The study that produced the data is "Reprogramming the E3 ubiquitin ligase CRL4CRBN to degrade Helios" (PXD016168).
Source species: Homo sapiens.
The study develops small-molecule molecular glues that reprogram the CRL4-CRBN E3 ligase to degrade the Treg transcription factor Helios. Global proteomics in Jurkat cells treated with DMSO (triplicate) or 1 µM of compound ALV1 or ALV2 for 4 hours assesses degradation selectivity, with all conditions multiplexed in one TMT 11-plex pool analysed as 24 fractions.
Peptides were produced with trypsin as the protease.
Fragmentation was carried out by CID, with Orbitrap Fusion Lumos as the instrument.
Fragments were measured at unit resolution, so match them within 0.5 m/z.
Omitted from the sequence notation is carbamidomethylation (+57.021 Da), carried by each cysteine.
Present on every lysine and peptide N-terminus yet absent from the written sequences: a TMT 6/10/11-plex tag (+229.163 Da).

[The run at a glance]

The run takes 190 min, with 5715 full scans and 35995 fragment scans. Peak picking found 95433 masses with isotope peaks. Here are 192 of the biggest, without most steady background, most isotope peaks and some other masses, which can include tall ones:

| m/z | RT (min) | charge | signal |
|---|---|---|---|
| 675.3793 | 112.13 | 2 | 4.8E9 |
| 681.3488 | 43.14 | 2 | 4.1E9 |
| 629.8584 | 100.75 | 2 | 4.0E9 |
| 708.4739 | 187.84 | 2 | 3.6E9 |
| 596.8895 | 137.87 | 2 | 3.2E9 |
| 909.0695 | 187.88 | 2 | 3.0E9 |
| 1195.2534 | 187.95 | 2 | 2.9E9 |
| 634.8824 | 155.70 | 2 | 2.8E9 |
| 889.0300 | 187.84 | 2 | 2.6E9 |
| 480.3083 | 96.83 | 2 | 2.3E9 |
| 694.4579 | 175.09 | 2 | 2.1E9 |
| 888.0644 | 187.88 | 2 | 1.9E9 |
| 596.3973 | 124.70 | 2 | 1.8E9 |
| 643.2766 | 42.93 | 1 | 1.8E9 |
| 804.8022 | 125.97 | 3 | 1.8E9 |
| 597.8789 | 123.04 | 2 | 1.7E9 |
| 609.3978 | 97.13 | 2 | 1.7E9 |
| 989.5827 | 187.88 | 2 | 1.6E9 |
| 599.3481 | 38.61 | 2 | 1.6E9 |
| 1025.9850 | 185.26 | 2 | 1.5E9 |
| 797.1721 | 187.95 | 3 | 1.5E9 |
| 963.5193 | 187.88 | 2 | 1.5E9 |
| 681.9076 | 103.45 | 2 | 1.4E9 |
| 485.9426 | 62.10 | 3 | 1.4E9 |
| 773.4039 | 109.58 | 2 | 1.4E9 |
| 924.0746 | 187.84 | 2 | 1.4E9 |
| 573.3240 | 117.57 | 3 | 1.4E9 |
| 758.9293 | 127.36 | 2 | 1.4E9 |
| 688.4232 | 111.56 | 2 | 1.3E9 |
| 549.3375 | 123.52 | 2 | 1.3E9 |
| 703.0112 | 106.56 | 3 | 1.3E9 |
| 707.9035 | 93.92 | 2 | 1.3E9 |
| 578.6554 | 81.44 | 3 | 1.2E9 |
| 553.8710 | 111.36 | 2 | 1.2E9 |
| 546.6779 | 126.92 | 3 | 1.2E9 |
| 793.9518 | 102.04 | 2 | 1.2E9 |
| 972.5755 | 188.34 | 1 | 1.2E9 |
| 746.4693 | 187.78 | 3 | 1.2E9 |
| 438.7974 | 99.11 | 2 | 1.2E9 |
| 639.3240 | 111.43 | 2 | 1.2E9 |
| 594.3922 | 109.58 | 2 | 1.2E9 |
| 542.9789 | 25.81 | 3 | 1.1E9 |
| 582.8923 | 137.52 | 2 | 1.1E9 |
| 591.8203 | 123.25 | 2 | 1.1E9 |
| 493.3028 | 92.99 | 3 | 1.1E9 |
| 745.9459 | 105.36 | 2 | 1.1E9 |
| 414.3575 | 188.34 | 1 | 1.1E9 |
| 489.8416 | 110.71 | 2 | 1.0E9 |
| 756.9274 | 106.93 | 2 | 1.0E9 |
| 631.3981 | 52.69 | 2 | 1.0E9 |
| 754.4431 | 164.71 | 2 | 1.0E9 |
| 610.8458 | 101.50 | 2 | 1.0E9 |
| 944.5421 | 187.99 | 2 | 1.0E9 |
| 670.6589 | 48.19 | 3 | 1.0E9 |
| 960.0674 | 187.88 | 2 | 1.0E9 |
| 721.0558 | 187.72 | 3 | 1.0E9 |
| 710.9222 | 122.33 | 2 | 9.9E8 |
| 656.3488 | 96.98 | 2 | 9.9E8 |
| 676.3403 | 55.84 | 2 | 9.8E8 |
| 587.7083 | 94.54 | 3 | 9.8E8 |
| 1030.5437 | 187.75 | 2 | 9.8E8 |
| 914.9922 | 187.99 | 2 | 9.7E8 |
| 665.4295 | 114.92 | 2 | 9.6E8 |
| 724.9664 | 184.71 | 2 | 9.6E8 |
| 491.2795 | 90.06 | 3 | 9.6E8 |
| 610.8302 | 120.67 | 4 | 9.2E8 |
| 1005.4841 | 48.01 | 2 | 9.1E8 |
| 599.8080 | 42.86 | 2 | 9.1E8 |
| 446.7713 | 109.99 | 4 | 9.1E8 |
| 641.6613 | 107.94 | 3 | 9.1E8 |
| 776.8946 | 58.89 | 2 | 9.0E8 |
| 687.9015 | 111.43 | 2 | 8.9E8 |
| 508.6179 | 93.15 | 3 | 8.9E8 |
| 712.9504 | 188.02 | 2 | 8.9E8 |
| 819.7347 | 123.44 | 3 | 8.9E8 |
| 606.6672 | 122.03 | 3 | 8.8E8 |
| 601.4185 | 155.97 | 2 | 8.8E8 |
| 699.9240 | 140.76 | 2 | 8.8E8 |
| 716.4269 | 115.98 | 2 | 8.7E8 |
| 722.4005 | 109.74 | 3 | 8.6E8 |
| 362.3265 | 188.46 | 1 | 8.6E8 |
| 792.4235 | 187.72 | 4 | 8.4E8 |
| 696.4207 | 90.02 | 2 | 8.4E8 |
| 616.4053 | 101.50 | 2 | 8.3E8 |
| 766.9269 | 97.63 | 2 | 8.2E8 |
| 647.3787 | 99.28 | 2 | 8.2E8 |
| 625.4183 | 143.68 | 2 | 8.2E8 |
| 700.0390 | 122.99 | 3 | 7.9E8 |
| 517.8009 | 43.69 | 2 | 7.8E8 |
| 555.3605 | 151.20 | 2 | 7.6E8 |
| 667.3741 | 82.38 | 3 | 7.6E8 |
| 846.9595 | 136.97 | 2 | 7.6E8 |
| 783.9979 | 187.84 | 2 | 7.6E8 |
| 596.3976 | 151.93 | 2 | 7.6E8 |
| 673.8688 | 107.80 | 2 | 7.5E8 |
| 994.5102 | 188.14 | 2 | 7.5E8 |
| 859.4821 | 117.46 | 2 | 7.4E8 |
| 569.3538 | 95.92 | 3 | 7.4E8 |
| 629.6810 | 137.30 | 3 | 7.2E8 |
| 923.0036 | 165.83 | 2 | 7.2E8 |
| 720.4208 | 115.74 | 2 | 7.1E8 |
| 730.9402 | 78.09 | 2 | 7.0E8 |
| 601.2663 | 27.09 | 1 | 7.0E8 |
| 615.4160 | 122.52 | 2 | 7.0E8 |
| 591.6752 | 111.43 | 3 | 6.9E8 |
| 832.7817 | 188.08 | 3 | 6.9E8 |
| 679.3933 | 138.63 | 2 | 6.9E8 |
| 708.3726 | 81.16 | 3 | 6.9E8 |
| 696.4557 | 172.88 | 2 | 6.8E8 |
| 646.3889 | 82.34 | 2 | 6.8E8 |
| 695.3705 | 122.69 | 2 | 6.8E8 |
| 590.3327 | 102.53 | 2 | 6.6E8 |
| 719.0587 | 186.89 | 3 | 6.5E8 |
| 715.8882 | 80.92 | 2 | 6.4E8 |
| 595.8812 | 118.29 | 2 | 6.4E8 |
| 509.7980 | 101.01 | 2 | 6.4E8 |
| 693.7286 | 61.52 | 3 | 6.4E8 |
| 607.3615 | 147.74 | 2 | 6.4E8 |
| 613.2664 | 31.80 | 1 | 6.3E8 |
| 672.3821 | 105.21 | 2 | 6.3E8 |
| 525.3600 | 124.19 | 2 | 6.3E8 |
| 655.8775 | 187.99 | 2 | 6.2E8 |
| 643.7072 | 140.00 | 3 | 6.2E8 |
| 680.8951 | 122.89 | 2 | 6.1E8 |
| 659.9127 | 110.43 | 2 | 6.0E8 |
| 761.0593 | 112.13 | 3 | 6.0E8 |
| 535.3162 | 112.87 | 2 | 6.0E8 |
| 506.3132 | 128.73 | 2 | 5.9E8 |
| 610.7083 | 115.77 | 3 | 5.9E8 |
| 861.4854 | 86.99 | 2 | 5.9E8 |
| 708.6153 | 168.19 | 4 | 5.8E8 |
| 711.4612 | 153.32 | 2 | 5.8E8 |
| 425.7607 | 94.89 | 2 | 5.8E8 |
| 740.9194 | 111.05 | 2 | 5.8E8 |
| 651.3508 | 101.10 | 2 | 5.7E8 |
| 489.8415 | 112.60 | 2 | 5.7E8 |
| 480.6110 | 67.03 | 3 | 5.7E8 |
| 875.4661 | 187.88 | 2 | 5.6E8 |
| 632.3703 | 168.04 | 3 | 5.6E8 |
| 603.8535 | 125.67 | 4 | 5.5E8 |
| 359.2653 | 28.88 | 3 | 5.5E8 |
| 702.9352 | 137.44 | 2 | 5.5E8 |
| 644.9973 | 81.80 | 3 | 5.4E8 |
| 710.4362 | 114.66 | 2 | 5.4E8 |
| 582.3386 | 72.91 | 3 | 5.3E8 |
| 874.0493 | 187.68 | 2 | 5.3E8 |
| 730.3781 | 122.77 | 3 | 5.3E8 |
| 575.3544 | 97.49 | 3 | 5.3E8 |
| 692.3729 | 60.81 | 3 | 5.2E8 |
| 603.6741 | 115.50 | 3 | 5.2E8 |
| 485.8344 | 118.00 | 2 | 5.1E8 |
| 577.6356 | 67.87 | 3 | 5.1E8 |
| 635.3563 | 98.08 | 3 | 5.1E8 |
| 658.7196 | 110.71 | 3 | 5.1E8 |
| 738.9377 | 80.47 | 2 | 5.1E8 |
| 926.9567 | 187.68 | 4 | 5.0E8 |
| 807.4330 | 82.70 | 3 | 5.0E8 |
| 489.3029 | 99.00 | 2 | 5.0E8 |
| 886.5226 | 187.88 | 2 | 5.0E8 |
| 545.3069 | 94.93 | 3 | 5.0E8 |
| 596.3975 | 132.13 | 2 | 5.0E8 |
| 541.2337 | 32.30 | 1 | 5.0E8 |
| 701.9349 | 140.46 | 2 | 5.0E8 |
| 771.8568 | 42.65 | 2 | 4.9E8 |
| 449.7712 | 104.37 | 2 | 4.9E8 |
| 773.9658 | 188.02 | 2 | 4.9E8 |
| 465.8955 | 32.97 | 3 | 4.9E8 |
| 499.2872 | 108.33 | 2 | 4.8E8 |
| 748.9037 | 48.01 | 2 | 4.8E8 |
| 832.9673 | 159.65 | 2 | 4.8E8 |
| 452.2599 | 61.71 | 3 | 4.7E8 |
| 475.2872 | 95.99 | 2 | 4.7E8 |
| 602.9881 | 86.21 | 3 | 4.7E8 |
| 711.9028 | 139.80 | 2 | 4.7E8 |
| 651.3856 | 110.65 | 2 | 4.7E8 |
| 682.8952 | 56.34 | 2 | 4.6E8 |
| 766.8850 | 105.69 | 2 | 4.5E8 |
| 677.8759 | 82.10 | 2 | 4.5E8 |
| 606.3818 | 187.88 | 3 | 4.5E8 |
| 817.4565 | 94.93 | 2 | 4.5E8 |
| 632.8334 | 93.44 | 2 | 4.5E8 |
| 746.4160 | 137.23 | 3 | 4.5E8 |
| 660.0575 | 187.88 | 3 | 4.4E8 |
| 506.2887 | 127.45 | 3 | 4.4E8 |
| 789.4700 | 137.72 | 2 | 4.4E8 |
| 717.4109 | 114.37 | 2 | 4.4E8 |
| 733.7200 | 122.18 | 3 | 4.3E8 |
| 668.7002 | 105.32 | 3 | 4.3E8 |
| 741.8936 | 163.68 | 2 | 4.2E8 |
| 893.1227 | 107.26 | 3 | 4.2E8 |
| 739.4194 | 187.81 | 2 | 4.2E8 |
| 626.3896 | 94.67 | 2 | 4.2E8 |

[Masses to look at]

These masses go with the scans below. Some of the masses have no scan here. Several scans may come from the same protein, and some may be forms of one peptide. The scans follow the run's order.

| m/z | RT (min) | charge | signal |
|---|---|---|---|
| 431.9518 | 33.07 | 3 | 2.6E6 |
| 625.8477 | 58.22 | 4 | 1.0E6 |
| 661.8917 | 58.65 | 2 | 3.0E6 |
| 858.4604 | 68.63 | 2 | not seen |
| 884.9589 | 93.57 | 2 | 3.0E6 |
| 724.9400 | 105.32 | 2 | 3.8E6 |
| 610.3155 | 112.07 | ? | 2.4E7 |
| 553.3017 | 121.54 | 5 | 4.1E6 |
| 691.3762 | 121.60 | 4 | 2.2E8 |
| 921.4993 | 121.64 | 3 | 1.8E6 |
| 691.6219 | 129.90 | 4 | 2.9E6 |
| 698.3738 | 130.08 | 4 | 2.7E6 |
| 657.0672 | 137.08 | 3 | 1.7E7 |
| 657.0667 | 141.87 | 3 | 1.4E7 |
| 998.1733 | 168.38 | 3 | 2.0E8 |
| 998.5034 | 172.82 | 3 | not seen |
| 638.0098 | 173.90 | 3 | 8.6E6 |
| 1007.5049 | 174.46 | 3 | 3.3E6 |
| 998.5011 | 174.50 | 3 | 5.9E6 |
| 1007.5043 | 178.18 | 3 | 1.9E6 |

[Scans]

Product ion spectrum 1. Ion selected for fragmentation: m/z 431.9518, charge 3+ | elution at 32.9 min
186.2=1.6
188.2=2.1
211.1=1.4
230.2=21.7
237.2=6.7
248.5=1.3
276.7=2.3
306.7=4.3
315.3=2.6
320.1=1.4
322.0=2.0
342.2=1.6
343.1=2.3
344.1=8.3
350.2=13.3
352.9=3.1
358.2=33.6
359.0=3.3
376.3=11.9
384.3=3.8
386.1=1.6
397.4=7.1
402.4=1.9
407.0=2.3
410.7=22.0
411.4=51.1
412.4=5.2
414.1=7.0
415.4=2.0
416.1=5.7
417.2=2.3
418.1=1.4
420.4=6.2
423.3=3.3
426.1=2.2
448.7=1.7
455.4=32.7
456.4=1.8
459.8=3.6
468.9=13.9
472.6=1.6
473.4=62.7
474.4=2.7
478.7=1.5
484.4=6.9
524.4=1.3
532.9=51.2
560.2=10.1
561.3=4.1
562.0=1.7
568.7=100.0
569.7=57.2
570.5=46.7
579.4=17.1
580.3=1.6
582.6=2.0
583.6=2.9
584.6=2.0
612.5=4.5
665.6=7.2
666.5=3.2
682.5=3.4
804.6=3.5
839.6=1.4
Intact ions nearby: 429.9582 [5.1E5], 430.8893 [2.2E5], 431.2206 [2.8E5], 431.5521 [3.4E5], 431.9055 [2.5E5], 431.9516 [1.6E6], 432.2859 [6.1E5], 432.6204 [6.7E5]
Fragment annotation: {"y2": 473.4, "b6++": 411.4, "y1-H2O": 358.2, "b3": 455.4, "y1": 376.3, "b5": 665.6, "y7++": 484.4, "y2++": 237.2, "y5++": 420.4, "y3-NH3": 612.5, "b2": 384.3, "b7++": 459.8, "b5 13C": 666.5, "y2 13C": 474.4, "y3++": 315.3, "b4++": 276.7, "b3 13C": 456.4}
Candidates:
- PGAPLRPK [secure, 99%]
From: Filamin-A (FLNA, P21333)

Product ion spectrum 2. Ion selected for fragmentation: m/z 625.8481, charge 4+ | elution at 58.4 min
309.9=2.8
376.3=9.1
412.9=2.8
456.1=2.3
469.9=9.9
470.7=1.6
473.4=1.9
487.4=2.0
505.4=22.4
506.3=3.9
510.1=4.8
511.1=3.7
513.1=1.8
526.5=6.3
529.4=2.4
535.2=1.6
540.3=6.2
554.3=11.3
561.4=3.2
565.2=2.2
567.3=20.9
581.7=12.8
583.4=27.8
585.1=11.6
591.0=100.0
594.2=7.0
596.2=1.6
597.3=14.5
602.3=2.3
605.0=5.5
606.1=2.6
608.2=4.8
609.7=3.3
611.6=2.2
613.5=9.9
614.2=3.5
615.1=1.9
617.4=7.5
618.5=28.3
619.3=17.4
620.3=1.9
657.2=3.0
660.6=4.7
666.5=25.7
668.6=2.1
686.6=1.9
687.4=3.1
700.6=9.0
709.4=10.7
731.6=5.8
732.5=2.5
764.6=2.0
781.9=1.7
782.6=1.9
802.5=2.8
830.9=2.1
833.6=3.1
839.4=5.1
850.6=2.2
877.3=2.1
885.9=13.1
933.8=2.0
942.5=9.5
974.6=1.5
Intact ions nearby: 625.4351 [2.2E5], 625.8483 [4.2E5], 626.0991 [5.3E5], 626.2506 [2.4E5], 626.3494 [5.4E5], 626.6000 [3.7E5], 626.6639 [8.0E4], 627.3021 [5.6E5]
Fragment annotation: {"b14+++": 591.0, "y3": 618.5, "b8++": 583.4, "b16+++": 666.5, "y2": 505.4, "b13+++": 567.3, "b14++": 885.9, "b6++": 469.9, "y1": 376.3, "b10++": 700.6, "y4": 731.6, "y2 13C": 506.3, "b4": 687.4, "y5": 802.5, "y4 13C": 732.5, "y10++": 668.6, "b11++": 764.6}
Candidates:
- EISQHNINPHQGNAILEK [secure, 99%]
From: Sodium/hydrogen exchanger 9 (SLC9A9, Q8IVB4)

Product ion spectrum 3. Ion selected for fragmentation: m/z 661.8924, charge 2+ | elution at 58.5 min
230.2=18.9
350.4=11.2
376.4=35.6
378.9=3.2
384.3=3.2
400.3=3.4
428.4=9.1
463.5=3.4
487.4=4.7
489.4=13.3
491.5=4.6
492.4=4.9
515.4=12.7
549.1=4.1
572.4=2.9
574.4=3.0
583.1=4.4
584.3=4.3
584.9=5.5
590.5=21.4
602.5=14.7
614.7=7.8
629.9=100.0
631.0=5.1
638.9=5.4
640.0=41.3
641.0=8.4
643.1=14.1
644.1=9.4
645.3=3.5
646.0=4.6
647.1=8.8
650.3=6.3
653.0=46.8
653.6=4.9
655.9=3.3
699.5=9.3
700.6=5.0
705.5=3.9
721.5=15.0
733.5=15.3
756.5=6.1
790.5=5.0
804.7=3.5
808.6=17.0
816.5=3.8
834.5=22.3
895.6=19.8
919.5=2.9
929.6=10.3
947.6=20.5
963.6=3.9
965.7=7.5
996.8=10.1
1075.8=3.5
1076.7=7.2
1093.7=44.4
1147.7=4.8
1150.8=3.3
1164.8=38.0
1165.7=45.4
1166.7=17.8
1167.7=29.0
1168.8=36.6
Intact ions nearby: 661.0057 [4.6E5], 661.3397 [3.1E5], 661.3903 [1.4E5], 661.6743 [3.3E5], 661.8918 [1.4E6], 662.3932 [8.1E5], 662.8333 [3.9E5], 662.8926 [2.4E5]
Fragment annotation: {"precursor-H2O++": 653.0, "y1": 376.4, "b6": 834.5, "y3": 590.5, "b7": 947.6, "y6": 895.6, "y5": 808.6, "b5": 733.5, "y4": 721.5, "b4": 602.5, "y2": 489.4, "b3": 515.4, "b7-H2O": 929.6, "y7": 996.8, "b2": 428.4, "y5-H2O": 790.5, "a3": 487.4, "a5": 705.5, "b6-H2O": 816.5, "a2": 400.3, "a4": 574.4}
Candidates:
- PTSSMTIK [secure, 99%]
From: Tumor susceptibility gene 101 protein (TSG101, Q99816)

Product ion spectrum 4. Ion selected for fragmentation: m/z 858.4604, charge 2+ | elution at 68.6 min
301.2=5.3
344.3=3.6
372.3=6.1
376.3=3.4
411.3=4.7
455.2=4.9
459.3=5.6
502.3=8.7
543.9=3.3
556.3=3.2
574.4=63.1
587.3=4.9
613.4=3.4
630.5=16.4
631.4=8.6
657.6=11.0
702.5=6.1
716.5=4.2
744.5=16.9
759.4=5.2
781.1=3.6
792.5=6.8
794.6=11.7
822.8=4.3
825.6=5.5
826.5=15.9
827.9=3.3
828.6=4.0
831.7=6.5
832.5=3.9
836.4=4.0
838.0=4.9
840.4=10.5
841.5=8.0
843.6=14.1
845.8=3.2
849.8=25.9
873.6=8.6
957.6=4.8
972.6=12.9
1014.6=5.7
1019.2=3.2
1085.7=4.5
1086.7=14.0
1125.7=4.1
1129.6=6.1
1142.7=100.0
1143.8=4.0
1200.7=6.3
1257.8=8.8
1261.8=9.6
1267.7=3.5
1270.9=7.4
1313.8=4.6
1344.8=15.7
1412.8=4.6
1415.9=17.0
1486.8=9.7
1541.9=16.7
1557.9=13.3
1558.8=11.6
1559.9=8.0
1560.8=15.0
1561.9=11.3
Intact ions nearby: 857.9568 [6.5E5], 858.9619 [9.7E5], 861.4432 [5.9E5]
Fragment annotation: {"y10": 1142.7, "b4": 574.4, "precursor-H2O++": 849.8, "y13": 1415.9, "b6": 744.5, "b13": 1541.9, "y5": 630.5, "y12": 1344.8, "b7": 843.6, "b9": 1086.7, "y8": 972.6, "y11": 1257.8, "y7": 873.6, "b5": 631.4, "b10": 1200.7, "b2": 372.3, "b3": 459.3, "b7-H2O": 825.6, "b1": 301.2, "y6": 759.4, "b8": 957.6, "b11": 1313.8, "b12": 1412.8, "y9": 1085.7, "a6": 716.5, "y10-NH3": 1125.7, "y10 13C": 1143.8, "a2": 344.3, "b5-H2O": 613.4, "b4-H2O": 556.3}
Candidates:
- AASDGIVNENLVER [secure, 99%]
From: Ribonucleoside-diphosphate reductase subunit M2 (RRM2, P31350) (or a close relative)

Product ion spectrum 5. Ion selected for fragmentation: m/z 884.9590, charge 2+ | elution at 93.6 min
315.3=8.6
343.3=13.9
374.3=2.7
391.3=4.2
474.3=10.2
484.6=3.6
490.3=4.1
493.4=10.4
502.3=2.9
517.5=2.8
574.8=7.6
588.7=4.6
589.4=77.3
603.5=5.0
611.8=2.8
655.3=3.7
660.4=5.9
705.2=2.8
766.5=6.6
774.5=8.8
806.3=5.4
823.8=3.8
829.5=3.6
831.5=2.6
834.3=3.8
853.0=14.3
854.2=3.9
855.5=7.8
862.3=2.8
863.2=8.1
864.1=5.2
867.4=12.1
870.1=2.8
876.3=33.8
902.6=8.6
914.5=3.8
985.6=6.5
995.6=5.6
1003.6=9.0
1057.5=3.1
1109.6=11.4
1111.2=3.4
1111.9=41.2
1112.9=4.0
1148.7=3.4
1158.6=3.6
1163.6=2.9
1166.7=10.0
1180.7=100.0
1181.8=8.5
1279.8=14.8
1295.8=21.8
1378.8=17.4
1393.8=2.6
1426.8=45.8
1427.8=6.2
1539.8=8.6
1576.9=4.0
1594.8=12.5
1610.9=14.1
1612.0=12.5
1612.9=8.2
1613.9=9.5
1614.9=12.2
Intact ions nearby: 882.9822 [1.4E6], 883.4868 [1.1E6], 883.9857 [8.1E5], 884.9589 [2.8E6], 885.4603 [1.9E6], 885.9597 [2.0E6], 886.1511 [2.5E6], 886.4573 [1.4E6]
Fragment annotation: {"y10": 1180.7, "b3": 589.4, "y12": 1426.8, "precursor-H2O++": 876.3, "y11": 1295.8, "b10": 1378.8, "b9": 1279.8, "b1": 343.3, "b12": 1594.8, "y7": 867.4, "y9": 1109.6, "b2": 474.3, "b8": 1166.7, "b7": 1003.6, "b5": 774.5, "a1": 315.3, "b6": 902.6, "y10 13C": 1181.8, "y6": 766.5, "b7-H2O": 985.6, "y12 13C": 1427.8, "b4": 660.4, "y8": 995.6, "y5": 603.5, "y3": 391.3, "y4": 490.3, "b12-H2O": 1576.9, "b8-H2O": 1148.7, "y10-NH3": 1163.6, "y3-NH3": 374.3}
Candidates:
- IMDANQTYLVSER [secure, 99%]
From: FAS-associated factor 2 (FAF2, Q96CS3)

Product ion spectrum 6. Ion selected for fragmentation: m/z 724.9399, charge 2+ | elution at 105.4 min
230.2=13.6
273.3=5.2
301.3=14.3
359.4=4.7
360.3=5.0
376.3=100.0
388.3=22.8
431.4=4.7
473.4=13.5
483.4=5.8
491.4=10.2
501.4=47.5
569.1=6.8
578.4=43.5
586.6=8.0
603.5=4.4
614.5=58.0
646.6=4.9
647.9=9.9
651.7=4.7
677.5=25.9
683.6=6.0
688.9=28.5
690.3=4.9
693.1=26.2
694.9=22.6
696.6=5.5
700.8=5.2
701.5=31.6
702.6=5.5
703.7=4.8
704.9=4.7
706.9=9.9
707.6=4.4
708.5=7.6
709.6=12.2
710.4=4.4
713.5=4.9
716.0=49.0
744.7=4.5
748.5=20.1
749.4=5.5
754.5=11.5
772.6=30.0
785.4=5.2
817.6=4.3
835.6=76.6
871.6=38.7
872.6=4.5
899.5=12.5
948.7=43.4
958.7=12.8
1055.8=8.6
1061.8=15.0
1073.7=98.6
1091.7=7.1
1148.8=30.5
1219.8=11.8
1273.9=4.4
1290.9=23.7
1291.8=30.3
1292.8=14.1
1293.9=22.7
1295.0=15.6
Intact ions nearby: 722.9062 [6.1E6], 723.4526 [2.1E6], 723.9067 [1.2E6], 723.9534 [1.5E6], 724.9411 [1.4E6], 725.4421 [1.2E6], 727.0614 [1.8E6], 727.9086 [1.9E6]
Fragment annotation: {"y1": 376.3, "b9": 1073.7, "y6": 835.6, "b4": 614.5, "precursor-H2O++": 716.0, "b3": 501.4, "y3": 578.4, "y7": 948.7, "b7": 871.6, "b5": 701.5, "y9": 1148.8, "b6": 772.6, "y4": 677.5, "b2": 388.3, "y5": 748.5, "y8": 1061.8, "b1": 301.3, "a3 or y2-H2O": 473.4, "b8": 958.7, "b6-H2O": 754.5, "y2": 491.4, "b9-H2O": 1055.8, "a4": 586.6, "b5-H2O": 683.6, "b3-H2O": 483.4, "b5 13C": 702.6, "y5 13C": 749.4, "a1": 273.3, "a2": 360.3, "y1-NH3": 359.4, "a6": 744.7, "b7 13C": 872.6, "y6-H2O": 817.6}
Candidates:
- ASLISAVSDK [secure, 99%]
From: Tumor susceptibility gene 101 protein (TSG101, Q99816)

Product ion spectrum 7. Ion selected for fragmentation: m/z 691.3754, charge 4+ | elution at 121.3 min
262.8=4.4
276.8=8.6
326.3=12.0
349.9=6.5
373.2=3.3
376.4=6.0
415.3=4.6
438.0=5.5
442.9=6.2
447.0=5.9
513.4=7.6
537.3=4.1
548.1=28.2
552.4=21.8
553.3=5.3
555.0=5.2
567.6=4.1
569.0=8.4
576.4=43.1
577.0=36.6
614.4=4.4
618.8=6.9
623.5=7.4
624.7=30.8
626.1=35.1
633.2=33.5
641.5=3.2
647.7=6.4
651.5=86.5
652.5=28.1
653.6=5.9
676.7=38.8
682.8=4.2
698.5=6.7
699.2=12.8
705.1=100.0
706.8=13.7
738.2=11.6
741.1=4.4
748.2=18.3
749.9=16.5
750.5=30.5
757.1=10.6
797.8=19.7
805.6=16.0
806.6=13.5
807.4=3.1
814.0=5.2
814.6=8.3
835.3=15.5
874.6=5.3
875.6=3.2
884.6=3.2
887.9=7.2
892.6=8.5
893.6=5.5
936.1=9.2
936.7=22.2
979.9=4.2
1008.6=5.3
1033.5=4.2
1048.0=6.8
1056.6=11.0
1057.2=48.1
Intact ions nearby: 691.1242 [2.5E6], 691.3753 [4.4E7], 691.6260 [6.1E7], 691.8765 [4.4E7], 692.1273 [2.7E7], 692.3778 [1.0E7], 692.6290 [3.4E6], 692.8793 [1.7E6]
Fragment annotation: {"y19+++": 705.1, "b4": 651.5, "y10++": 576.4, "y12++": 676.7, "y11++": 626.1, "b10++": 633.2, "y16+++": 624.7, "y9++": 548.1, "b4 13C": 652.5, "b3": 552.4, "b12-H2O++ or b5": 748.2, "y13++": 749.9, "b14++": 835.3, "b11++": 706.8, "b4++": 326.3, "y20+++": 738.2, "y19++": 1056.6, "b12++": 757.1, "y16++": 936.1, "b3++": 276.8, "b7": 892.6, "b9++": 569.0, "y2": 513.4, "y5": 698.5, "y5++": 349.9, "y7++": 442.9, "y1": 376.4, "b7++": 447.0, "b7 13C": 893.6, "b3 13C": 553.3, "y14++": 814.0, "b2": 415.3, "y4": 641.5, "y7": 884.6}
Candidates:
- GQHVPGSPFQFTVGPLGEGGAHK [secure, 99%]
From: Filamin-A (FLNA, P21333) (or a close relative)

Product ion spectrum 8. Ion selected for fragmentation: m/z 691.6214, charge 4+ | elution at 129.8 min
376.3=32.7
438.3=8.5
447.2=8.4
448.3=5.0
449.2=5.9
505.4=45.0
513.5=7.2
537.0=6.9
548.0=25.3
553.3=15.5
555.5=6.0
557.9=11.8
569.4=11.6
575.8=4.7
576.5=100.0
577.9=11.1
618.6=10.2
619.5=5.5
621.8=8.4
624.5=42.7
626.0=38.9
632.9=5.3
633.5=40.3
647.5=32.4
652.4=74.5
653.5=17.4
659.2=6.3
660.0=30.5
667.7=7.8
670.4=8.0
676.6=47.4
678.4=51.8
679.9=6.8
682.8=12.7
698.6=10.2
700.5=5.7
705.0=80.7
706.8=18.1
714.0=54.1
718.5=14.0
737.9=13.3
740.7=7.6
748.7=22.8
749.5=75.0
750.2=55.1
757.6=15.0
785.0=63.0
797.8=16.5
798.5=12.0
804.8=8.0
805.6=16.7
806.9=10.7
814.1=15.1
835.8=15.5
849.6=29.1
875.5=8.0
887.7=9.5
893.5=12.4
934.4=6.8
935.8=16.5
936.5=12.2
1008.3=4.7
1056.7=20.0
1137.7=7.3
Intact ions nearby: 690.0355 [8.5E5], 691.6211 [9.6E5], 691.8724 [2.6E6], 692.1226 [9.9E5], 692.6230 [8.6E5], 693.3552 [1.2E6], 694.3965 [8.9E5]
Against scan 7, this peptide measures about 0.98 Da heavier. The peaks in common include scan 7's y10++, y11++, y12++, y13++, y14++, y19++, y19+++ and y20+++.
Fragment annotation: {"y10++": 576.5, "y19+++": 705.0, "b5": 749.5, "b4": 652.4, "y13++": 750.2, "y12++": 676.6, "b10++": 633.5, "y11++": 626.0, "y1": 376.3, "y9++": 548.0, "y19++": 1056.7, "b11++": 706.8, "b4 13C": 653.5, "b14++": 835.8, "b3": 553.3, "y14++": 814.1, "b12++": 757.6, "y20+++": 737.9, "b7": 893.5, "b9++": 569.4, "b13++": 806.9, "y5 or b11-NH3++": 698.6, "y15++": 887.7, "b7++": 447.2, "b9": 1137.7, "y2": 513.5, "y18++": 1008.3}
Candidates:
- GQ[+0.9840]HVPGSPFQFTVGPLGEGGAHK [probable, 95%]
From: Filamin-A (FLNA, P21333) (or a close relative)

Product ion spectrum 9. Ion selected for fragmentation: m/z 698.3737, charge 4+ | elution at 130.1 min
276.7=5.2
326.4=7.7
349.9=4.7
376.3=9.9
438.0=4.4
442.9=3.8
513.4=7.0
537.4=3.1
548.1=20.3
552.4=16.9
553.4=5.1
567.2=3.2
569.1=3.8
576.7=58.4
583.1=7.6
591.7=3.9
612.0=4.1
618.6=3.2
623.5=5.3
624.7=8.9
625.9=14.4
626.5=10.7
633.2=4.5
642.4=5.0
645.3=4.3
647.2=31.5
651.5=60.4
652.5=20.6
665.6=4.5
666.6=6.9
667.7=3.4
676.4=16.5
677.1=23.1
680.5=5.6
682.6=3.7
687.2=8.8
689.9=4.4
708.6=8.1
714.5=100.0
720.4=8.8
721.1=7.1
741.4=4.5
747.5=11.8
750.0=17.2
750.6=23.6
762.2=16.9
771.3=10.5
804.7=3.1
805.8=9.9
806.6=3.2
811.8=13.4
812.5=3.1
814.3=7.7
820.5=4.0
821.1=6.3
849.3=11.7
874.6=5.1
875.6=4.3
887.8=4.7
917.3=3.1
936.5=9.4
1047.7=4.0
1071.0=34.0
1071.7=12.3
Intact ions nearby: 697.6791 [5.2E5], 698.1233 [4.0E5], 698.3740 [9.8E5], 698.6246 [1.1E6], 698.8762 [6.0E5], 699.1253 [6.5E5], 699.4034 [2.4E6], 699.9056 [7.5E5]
Relative to scan 7, the neutral mass is about 27.99 Da heavier. Shared peaks include that scan's b4, y1, y2, y9++, y10++, y11++, y12++ and y13++. Shifted by that mass, divided by the ion's charge: scan 7's b10++ to 647.2, b12++ to 771.3, b14++ to 849.3, y19++ to 1071.0, y19+++ to 714.5.
Fragment annotation: {"y19+++": 714.5, "b4": 651.5, "y10++": 576.7, "y19++": 1071.0, "b10++": 647.2, "b4 13C": 652.5, "y9++": 548.1, "y13++": 750.0, "b3": 552.4, "b12-H2O++": 762.2, "y12++": 676.4, "y11++": 625.9, "y20+++": 747.5, "b14++": 849.3, "b12++": 771.3, "y1": 376.3, "y16+++ or y4-NH3": 624.7, "b11++ or a5": 720.4, "y2": 513.4, "y5-H2O": 680.5, "b3 13C": 553.4, "y15++": 887.8, "b13++": 820.5}
Candidates:
- GQHVPGS[+27.9949]PFQFTVGPLGEGGAHK [favoured, 65%]
From: Filamin-A (FLNA, P21333) (or a close relative), if the peptide is right

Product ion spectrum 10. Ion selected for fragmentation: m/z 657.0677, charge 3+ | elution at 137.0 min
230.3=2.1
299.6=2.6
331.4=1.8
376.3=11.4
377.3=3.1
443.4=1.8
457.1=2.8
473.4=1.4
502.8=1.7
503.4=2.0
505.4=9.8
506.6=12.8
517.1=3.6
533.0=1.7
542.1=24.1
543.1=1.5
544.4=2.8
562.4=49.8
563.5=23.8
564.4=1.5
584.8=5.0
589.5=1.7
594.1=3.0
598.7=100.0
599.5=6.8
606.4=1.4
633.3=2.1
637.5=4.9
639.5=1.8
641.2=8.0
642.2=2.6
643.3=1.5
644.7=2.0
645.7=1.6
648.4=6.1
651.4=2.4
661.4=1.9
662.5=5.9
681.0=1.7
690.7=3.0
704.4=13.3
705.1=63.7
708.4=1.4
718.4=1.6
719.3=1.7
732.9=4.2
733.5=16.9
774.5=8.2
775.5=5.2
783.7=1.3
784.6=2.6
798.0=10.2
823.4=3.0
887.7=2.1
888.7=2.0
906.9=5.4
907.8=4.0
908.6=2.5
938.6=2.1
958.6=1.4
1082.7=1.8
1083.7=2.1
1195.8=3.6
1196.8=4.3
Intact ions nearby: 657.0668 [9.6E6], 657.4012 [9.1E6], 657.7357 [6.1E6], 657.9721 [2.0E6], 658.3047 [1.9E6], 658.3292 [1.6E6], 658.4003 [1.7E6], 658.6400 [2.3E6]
Fragment annotation: {"b10++": 598.7, "y3": 562.4, "b9++": 542.1, "y3 13C": 563.5, "b12++": 704.4, "b8++": 506.6, "y1": 376.3, "b14++": 798.0, "y2": 505.4, "y5": 774.5, "y5 13C": 775.5, "b4-H2O": 637.5, "b13++": 732.9, "b10": 1195.8, "y1 13C": 377.3, "y3-H2O": 544.4, "y6": 887.7, "y7": 958.6}
Candidates:
- RPN[+0.9840]GVSAVALLVGEK [uncertain, 40%]
From: Splicing factor C9orf78 (C9orf78, Q9NZ63), if the peptide is right

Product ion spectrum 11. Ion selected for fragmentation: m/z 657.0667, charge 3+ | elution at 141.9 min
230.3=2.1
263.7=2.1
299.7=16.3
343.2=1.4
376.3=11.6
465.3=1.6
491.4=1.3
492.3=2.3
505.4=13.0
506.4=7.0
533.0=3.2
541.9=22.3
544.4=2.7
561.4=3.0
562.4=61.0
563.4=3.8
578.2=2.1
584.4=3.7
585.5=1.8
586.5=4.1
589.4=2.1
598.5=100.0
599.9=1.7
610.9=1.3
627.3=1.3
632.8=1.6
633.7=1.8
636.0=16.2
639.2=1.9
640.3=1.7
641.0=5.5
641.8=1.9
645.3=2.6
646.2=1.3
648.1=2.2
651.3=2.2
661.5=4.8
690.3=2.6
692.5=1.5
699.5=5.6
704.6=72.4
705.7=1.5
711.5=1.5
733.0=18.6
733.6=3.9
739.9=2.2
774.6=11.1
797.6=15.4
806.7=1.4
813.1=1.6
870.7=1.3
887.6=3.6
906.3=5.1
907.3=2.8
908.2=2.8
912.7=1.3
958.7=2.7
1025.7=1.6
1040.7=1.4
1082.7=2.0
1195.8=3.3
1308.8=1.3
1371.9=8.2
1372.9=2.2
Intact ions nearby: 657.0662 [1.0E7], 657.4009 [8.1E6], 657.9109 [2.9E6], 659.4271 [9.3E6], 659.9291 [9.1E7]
Fragment annotation: {"b10++ or b3": 598.5, "b12++": 704.6, "y3": 562.4, "b9++": 541.9, "b13++": 733.0, "b3++": 299.7, "b14++": 797.6, "y2": 505.4, "y1": 376.3, "y5": 774.6, "y12": 1371.9, "y4": 661.5, "y3 13C": 563.4, "y6": 887.6, "b10": 1195.8, "b9-H2O++": 533.0, "y3-H2O": 544.4, "y7": 958.7, "y12 13C": 1372.9, "precursor-H2O+++": 651.3, "b10-H2O++": 589.4, "b9": 1082.7}
Candidates:
- RPN[+0.9840]GVSAVALLVGEK [probable, 90%]
From: Splicing factor C9orf78 (C9orf78, Q9NZ63)

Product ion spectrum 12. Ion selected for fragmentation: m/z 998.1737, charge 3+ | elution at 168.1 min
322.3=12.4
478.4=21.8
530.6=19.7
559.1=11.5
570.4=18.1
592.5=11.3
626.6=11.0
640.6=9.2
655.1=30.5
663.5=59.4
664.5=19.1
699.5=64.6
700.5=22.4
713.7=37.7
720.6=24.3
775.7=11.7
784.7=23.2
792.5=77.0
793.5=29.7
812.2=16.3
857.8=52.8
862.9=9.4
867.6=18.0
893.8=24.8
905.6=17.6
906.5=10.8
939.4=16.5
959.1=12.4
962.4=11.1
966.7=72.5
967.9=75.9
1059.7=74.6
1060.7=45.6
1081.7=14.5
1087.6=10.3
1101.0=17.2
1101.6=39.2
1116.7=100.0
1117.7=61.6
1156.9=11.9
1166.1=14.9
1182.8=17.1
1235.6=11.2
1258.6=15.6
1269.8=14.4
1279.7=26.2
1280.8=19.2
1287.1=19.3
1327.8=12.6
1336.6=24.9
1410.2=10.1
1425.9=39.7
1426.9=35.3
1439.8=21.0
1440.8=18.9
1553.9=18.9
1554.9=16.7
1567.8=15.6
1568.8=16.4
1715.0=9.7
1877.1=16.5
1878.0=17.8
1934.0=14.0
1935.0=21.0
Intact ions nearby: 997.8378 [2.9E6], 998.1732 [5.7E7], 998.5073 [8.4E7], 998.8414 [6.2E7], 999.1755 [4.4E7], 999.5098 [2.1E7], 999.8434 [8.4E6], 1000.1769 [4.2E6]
Fragment annotation: {"y11": 1116.7, "y7": 792.5, "b16++": 967.9, "y10": 1059.7, "b7": 966.7, "b4": 699.5, "y11 13C": 1117.7, "y6": 663.5, "b14++": 857.8, "y10 13C": 1060.7, "b12": 1425.9, "b12++": 713.7, "b12 13C": 1426.9, "y7 13C": 793.5, "y12": 1279.7, "b24++": 1336.6, "y13++": 720.6, "y14++": 784.7, "b4 13C": 700.5, "y4": 478.4, "y13": 1439.8, "y10++": 530.6, "b23++": 1287.1, "y12 13C": 1280.8, "y6 13C": 664.5, "b13": 1553.9, "y13 13C": 1440.8, "b3": 570.4, "b6": 867.6, "b15 13C": 1878.0, "y8": 905.6, "b19++": 1101.0, "b9": 1182.8, "b13 13C": 1554.9, "b15": 1877.1, "b15++": 939.4, "y14 13C": 1568.8, "b22++": 1258.6, "y14": 1567.8, "b8": 1081.7, "b10": 1269.8, "b16": 1934.0, "y2": 322.3, "b20-H2O++": 1156.9, "y14-H2O++": 775.7, "y11++": 559.1, "y8 13C": 906.5, "y16++": 862.9, "y12++": 640.6}
Candidates:
- LQVEPAVDTSGVQCYGPGIEGQGVFR [secure, 99%]
From: Filamin-A (FLNA, P21333)

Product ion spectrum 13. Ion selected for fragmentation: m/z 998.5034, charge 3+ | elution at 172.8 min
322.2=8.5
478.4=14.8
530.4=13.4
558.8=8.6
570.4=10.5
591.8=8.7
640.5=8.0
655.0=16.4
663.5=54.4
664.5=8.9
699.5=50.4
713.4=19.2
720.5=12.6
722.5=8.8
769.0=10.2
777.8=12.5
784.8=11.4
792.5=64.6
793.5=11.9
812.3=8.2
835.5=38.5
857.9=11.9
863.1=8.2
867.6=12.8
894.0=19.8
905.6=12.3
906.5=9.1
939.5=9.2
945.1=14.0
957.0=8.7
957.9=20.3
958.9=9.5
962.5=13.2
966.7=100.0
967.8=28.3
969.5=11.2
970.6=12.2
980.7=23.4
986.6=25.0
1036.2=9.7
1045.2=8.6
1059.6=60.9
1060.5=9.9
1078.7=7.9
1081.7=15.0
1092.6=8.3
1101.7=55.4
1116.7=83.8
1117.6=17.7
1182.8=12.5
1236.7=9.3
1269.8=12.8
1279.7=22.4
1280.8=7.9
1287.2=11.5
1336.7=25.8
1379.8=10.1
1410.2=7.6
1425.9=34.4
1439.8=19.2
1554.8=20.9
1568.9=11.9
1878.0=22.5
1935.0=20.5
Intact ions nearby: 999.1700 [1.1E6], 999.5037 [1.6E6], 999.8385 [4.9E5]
Compared with scan 12, the neutral mass is about 0.99 Da heavier. The peaks in common include that scan's y11, y11++, y12, y12++, y13, y13++, y14++ and y16++.
Fragment annotation: {"b7": 966.7, "y11": 1116.7, "y7": 792.5, "y10": 1059.6, "b19++": 1101.7, "y6": 663.5, "b4": 699.5, "b12": 1425.9, "b7 13C": 967.8, "b24++": 1336.7, "b15": 1878.0, "y12": 1279.7, "b13": 1554.8, "b16": 1935.0, "y13": 1439.8, "y11 13C": 1117.6, "b8": 1081.7, "y4": 478.4, "y10++": 530.4, "y9": 962.5, "b10": 1269.8, "b6": 867.6, "y13++": 720.5, "b9": 1182.8, "y8": 905.6, "y14": 1568.9, "y7 13C": 793.5, "b23++": 1287.2, "y14++": 784.8, "b3": 570.4, "b13-H2O++": 769.0, "y10 13C": 1060.5, "b18-H2O++": 1036.2, "b15++": 939.5, "y6 13C": 664.5, "y18++": 957.0, "b18++": 1045.2, "y11++": 558.8, "y2": 322.2, "y16++": 863.1, "y12++": 640.5, "y12 13C": 1280.8, "b25++": 1410.2}
Candidates:
- LQVEPAVDTSGVQ[+0.9840]CYGPGIEGQGVFR [secure, 99%]
From: Filamin-A (FLNA, P21333)

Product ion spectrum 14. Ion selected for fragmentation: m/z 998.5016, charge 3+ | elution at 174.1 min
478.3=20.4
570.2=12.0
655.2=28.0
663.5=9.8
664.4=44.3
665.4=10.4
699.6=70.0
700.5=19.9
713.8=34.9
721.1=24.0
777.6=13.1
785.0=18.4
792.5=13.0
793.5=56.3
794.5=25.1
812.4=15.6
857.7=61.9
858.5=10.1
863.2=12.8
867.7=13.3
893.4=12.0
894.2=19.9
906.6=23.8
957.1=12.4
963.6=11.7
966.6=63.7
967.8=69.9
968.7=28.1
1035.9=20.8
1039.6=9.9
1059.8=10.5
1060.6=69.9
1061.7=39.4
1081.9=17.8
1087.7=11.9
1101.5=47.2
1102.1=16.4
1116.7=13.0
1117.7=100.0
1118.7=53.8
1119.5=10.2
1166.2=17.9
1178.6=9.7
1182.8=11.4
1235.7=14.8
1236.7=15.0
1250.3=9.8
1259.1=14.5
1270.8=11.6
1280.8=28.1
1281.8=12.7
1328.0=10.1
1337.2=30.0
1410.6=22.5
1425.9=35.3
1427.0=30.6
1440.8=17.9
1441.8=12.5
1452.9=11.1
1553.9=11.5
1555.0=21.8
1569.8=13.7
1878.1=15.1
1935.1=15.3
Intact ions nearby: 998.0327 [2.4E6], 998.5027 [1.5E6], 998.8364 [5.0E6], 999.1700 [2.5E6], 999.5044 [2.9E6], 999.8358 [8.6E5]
The same precursor as scan 13. A modification may sit on another residue here, which would move the fragments between the two sites. Shared peaks include scan 13's b9, b12, b19++, b25++, y4, y14++, y16++ and y18++.
Fragment annotation: {"y11": 1117.7, "b4": 699.6, "b16++": 967.8, "y10": 1060.6, "b7": 966.6, "b14++": 857.7, "y7": 793.5, "y11 13C": 1118.7, "b19++": 1101.5, "y6": 664.4, "y10 13C": 1061.7, "b12": 1425.9, "b12++": 713.8, "b12 13C": 1427.0, "y12": 1280.8, "y7 13C": 794.5, "y13++": 721.1, "y8 or y17++": 906.6, "b25++": 1410.6, "y4": 478.3, "b4 13C": 700.5, "y14++": 785.0, "y13": 1440.8, "b6": 867.7, "b13++": 777.6, "y16++": 863.2, "y12 13C": 1281.8, "y13 13C": 1441.8, "y18++": 957.1, "y9": 963.6, "b13": 1553.9, "b9": 1182.8, "y6 13C": 665.4, "b24-H2O++": 1328.0}
Candidates:
- LQVEPAVDTSGVQCYGPGIEGQ[+0.9840]GVFR [probable, 90%]
From: Filamin-A (FLNA, P21333)

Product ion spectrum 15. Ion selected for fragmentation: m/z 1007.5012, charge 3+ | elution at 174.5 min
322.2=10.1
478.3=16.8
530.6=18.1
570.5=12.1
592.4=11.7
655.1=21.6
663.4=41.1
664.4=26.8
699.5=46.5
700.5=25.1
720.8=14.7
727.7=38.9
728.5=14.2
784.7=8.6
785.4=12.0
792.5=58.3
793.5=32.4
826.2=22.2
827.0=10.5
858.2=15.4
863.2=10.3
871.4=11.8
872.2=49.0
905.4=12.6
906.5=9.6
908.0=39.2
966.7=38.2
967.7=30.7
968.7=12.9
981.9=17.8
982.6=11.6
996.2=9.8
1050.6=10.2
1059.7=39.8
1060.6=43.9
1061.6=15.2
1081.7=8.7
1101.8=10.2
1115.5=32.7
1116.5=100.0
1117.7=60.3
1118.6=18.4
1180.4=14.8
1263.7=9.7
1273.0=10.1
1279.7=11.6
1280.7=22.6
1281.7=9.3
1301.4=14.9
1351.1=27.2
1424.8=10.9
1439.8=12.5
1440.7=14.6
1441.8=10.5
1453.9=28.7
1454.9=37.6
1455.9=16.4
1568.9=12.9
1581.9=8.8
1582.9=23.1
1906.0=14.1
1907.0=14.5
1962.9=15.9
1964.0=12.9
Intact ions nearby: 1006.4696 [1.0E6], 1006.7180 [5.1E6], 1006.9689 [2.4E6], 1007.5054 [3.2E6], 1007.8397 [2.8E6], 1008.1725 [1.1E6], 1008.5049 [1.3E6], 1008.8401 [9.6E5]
Against scan 12, this peptide measures about 27.98 Da heavier. Recurring here: that scan's y8, y10, y10++, y11, y12, y13, y13++ and y14++. Shifted by that mass, divided by the ion's charge: scan 12's b12 to 1453.9, b12++ to 727.7, b13 to 1581.9, b14++ to 871.4, b16++ to 981.9.
Fragment annotation: {"y11": 1116.5, "y11 13C": 1117.7, "y7": 792.5, "b4": 699.5, "y6": 663.4, "y10": 1059.7, "b12++": 727.7, "b7": 966.7, "b19++": 1115.5, "y7 13C": 793.5, "b12": 1453.9, "b4 13C": 700.5, "b10-NH3": 1280.7, "y10++": 530.6, "b16++": 981.9, "y4": 478.3, "y13++": 720.8, "y8": 905.4, "y13": 1439.8, "b3": 570.5, "b14++": 871.4, "y12": 1279.7, "y2": 322.2, "b10-NH3 13C": 1281.7, "b13": 1581.9, "b8": 1081.7, "y14++": 784.7}
Candidates:
- LQVEPAVDTS[+27.9949]GVQCYGPGIEGQGVFR [uncertain, 55%]
- LQVEPAVDT[+27.9949]SGVQCYGPGIEGQGVFR [outside chance, 35%]
From: Filamin-A (FLNA, P21333)

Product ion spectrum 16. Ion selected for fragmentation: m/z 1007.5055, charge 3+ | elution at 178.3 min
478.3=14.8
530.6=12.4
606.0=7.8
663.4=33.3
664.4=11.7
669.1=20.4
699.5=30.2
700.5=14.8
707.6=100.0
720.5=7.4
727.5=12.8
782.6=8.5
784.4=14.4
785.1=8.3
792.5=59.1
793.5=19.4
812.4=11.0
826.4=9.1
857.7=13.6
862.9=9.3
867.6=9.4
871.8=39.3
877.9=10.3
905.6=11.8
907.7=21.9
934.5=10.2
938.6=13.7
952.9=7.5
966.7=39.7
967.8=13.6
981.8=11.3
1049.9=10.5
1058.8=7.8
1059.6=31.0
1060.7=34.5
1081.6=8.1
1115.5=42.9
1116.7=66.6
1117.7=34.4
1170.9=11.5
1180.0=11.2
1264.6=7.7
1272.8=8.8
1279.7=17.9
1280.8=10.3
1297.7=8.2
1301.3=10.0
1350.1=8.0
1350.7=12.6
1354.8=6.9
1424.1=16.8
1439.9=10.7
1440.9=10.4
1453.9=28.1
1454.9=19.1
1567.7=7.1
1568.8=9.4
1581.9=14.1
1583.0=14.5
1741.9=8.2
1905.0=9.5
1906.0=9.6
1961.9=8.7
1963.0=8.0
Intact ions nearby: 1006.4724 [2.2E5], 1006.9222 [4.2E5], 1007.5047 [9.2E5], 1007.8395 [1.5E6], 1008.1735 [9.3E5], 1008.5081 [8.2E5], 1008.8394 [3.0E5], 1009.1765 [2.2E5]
Relative to scan 12, the neutral mass is about 28.00 Da heavier. Shared peaks include that scan's y10, y10++, y11, y12, y13, y13++, y14 and y14++. Moved by the same mass, divided by the ion's charge: that scan's b10 to 1297.7, b12 to 1453.9, b12++ to 727.5, b13 to 1581.9, b14++ to 871.8.
Fragment annotation: {"y11": 1116.7, "y7": 792.5, "b19++": 1115.5, "b7": 966.7, "b14++": 871.8, "y11 13C": 1117.7, "y6": 663.4, "y10": 1059.6, "b4": 699.5, "b12": 1453.9, "y7 13C": 793.5, "b12 13C": 1454.9, "y12": 1279.7, "b25++": 1424.1, "y4": 478.3, "b4 13C": 700.5, "b13 13C": 1583.0, "y14++": 784.4, "b13": 1581.9, "b7 13C": 967.8, "b12++": 727.5, "y10++": 530.6, "y8": 905.6, "y6 13C": 664.4, "b20-H2O++": 1170.9, "b16++": 981.8, "b20++": 1180.0, "y13": 1439.9, "y13 13C": 1440.9, "y12 13C": 1280.8, "b15 13C": 1906.0, "b15": 1905.0, "b6": 867.6, "b16": 1961.9, "b13-H2O++": 782.6, "b10": 1297.7, "b14": 1741.9, "b8": 1081.6, "b24++": 1350.1, "b16 13C": 1963.0, "b18++": 1058.8, "b15++": 952.9, "y13++": 720.5, "y14": 1567.7, "b11": 1354.8}
Candidates:
- LQVEPAVDTS[+27.9949]GVQCYGPGIEGQGVFR [uncertain, 55%]
- LQVEPAVDT[+27.9949]SGVQCYGPGIEGQGVFR [outside chance, 35%]
From: Filamin-A (FLNA, P21333)

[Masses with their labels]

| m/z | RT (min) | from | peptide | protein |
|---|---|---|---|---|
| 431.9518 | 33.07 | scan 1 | PGAPLRPK | FLNA |
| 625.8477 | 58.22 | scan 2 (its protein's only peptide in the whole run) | EISQHNINPHQGNAILEK | SLC9A9 (rests on one peptide) |
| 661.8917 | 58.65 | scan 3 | PTSSMTIK | TSG101 |
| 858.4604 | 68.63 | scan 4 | AASDGIVNENLVER | RRM2 (or a close relative) |
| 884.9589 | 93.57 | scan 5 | IMDANQTYLVSER | FAF2 |
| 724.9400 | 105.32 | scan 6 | ASLISAVSDK | TSG101 |
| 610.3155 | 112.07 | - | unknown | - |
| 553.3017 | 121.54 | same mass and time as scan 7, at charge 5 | GQHVPGSPFQFTVGPLGEGGAHK | FLNA (or a close relative) |
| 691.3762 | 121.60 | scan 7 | GQHVPGSPFQFTVGPLGEGGAHK | FLNA (or a close relative) |
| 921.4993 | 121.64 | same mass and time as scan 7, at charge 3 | GQHVPGSPFQFTVGPLGEGGAHK | FLNA (or a close relative) |
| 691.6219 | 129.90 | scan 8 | GQ[+0.9840]HVPGSPFQFTVGPLGEGGAHK | FLNA (or a close relative) |
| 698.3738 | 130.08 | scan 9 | GQHVPGS[+27.9949]PFQFTVGPLGEGGAHK (uncertain) | FLNA (or a close relative), if the peptide is right |
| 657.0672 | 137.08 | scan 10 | RPN[+0.9840]GVSAVALLVGEK (only a guess) | C9orf78, if the peptide is right |
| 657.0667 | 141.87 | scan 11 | RPN[+0.9840]GVSAVALLVGEK | C9orf78 |
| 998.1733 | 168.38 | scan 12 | LQVEPAVDTSGVQCYGPGIEGQGVFR | FLNA |
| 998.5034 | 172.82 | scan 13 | LQVEPAVDTSGVQ[+0.9840]CYGPGIEGQGVFR | FLNA |
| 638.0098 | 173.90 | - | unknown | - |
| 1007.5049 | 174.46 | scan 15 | LQVEPAVDTS[+27.9949]GVQCYGPGIEGQGVFR (site uncertain) | FLNA |
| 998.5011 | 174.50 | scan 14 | LQVEPAVDTSGVQCYGPGIEGQ[+0.9840]GVFR | FLNA |
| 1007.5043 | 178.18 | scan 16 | LQVEPAVDTS[+27.9949]GVQCYGPGIEGQGVFR (site uncertain) | FLNA |

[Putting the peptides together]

- Scans 1, 7, 8, 12, 13, 14, 15 and 16: 3 peptides of Filamin-A (FLNA, P21333). These scans cover residues 271-278, 1247-1272 and 2218-2240 of its 2647 residues. 1 of the peptides could also come from a close relative. Scan 9 may belong here too.
- Scans 3 and 6: 2 peptides of Tumor susceptibility gene 101 protein (TSG101, Q99816). These scans cover residues 91-98 and 228-237 of its 390 residues.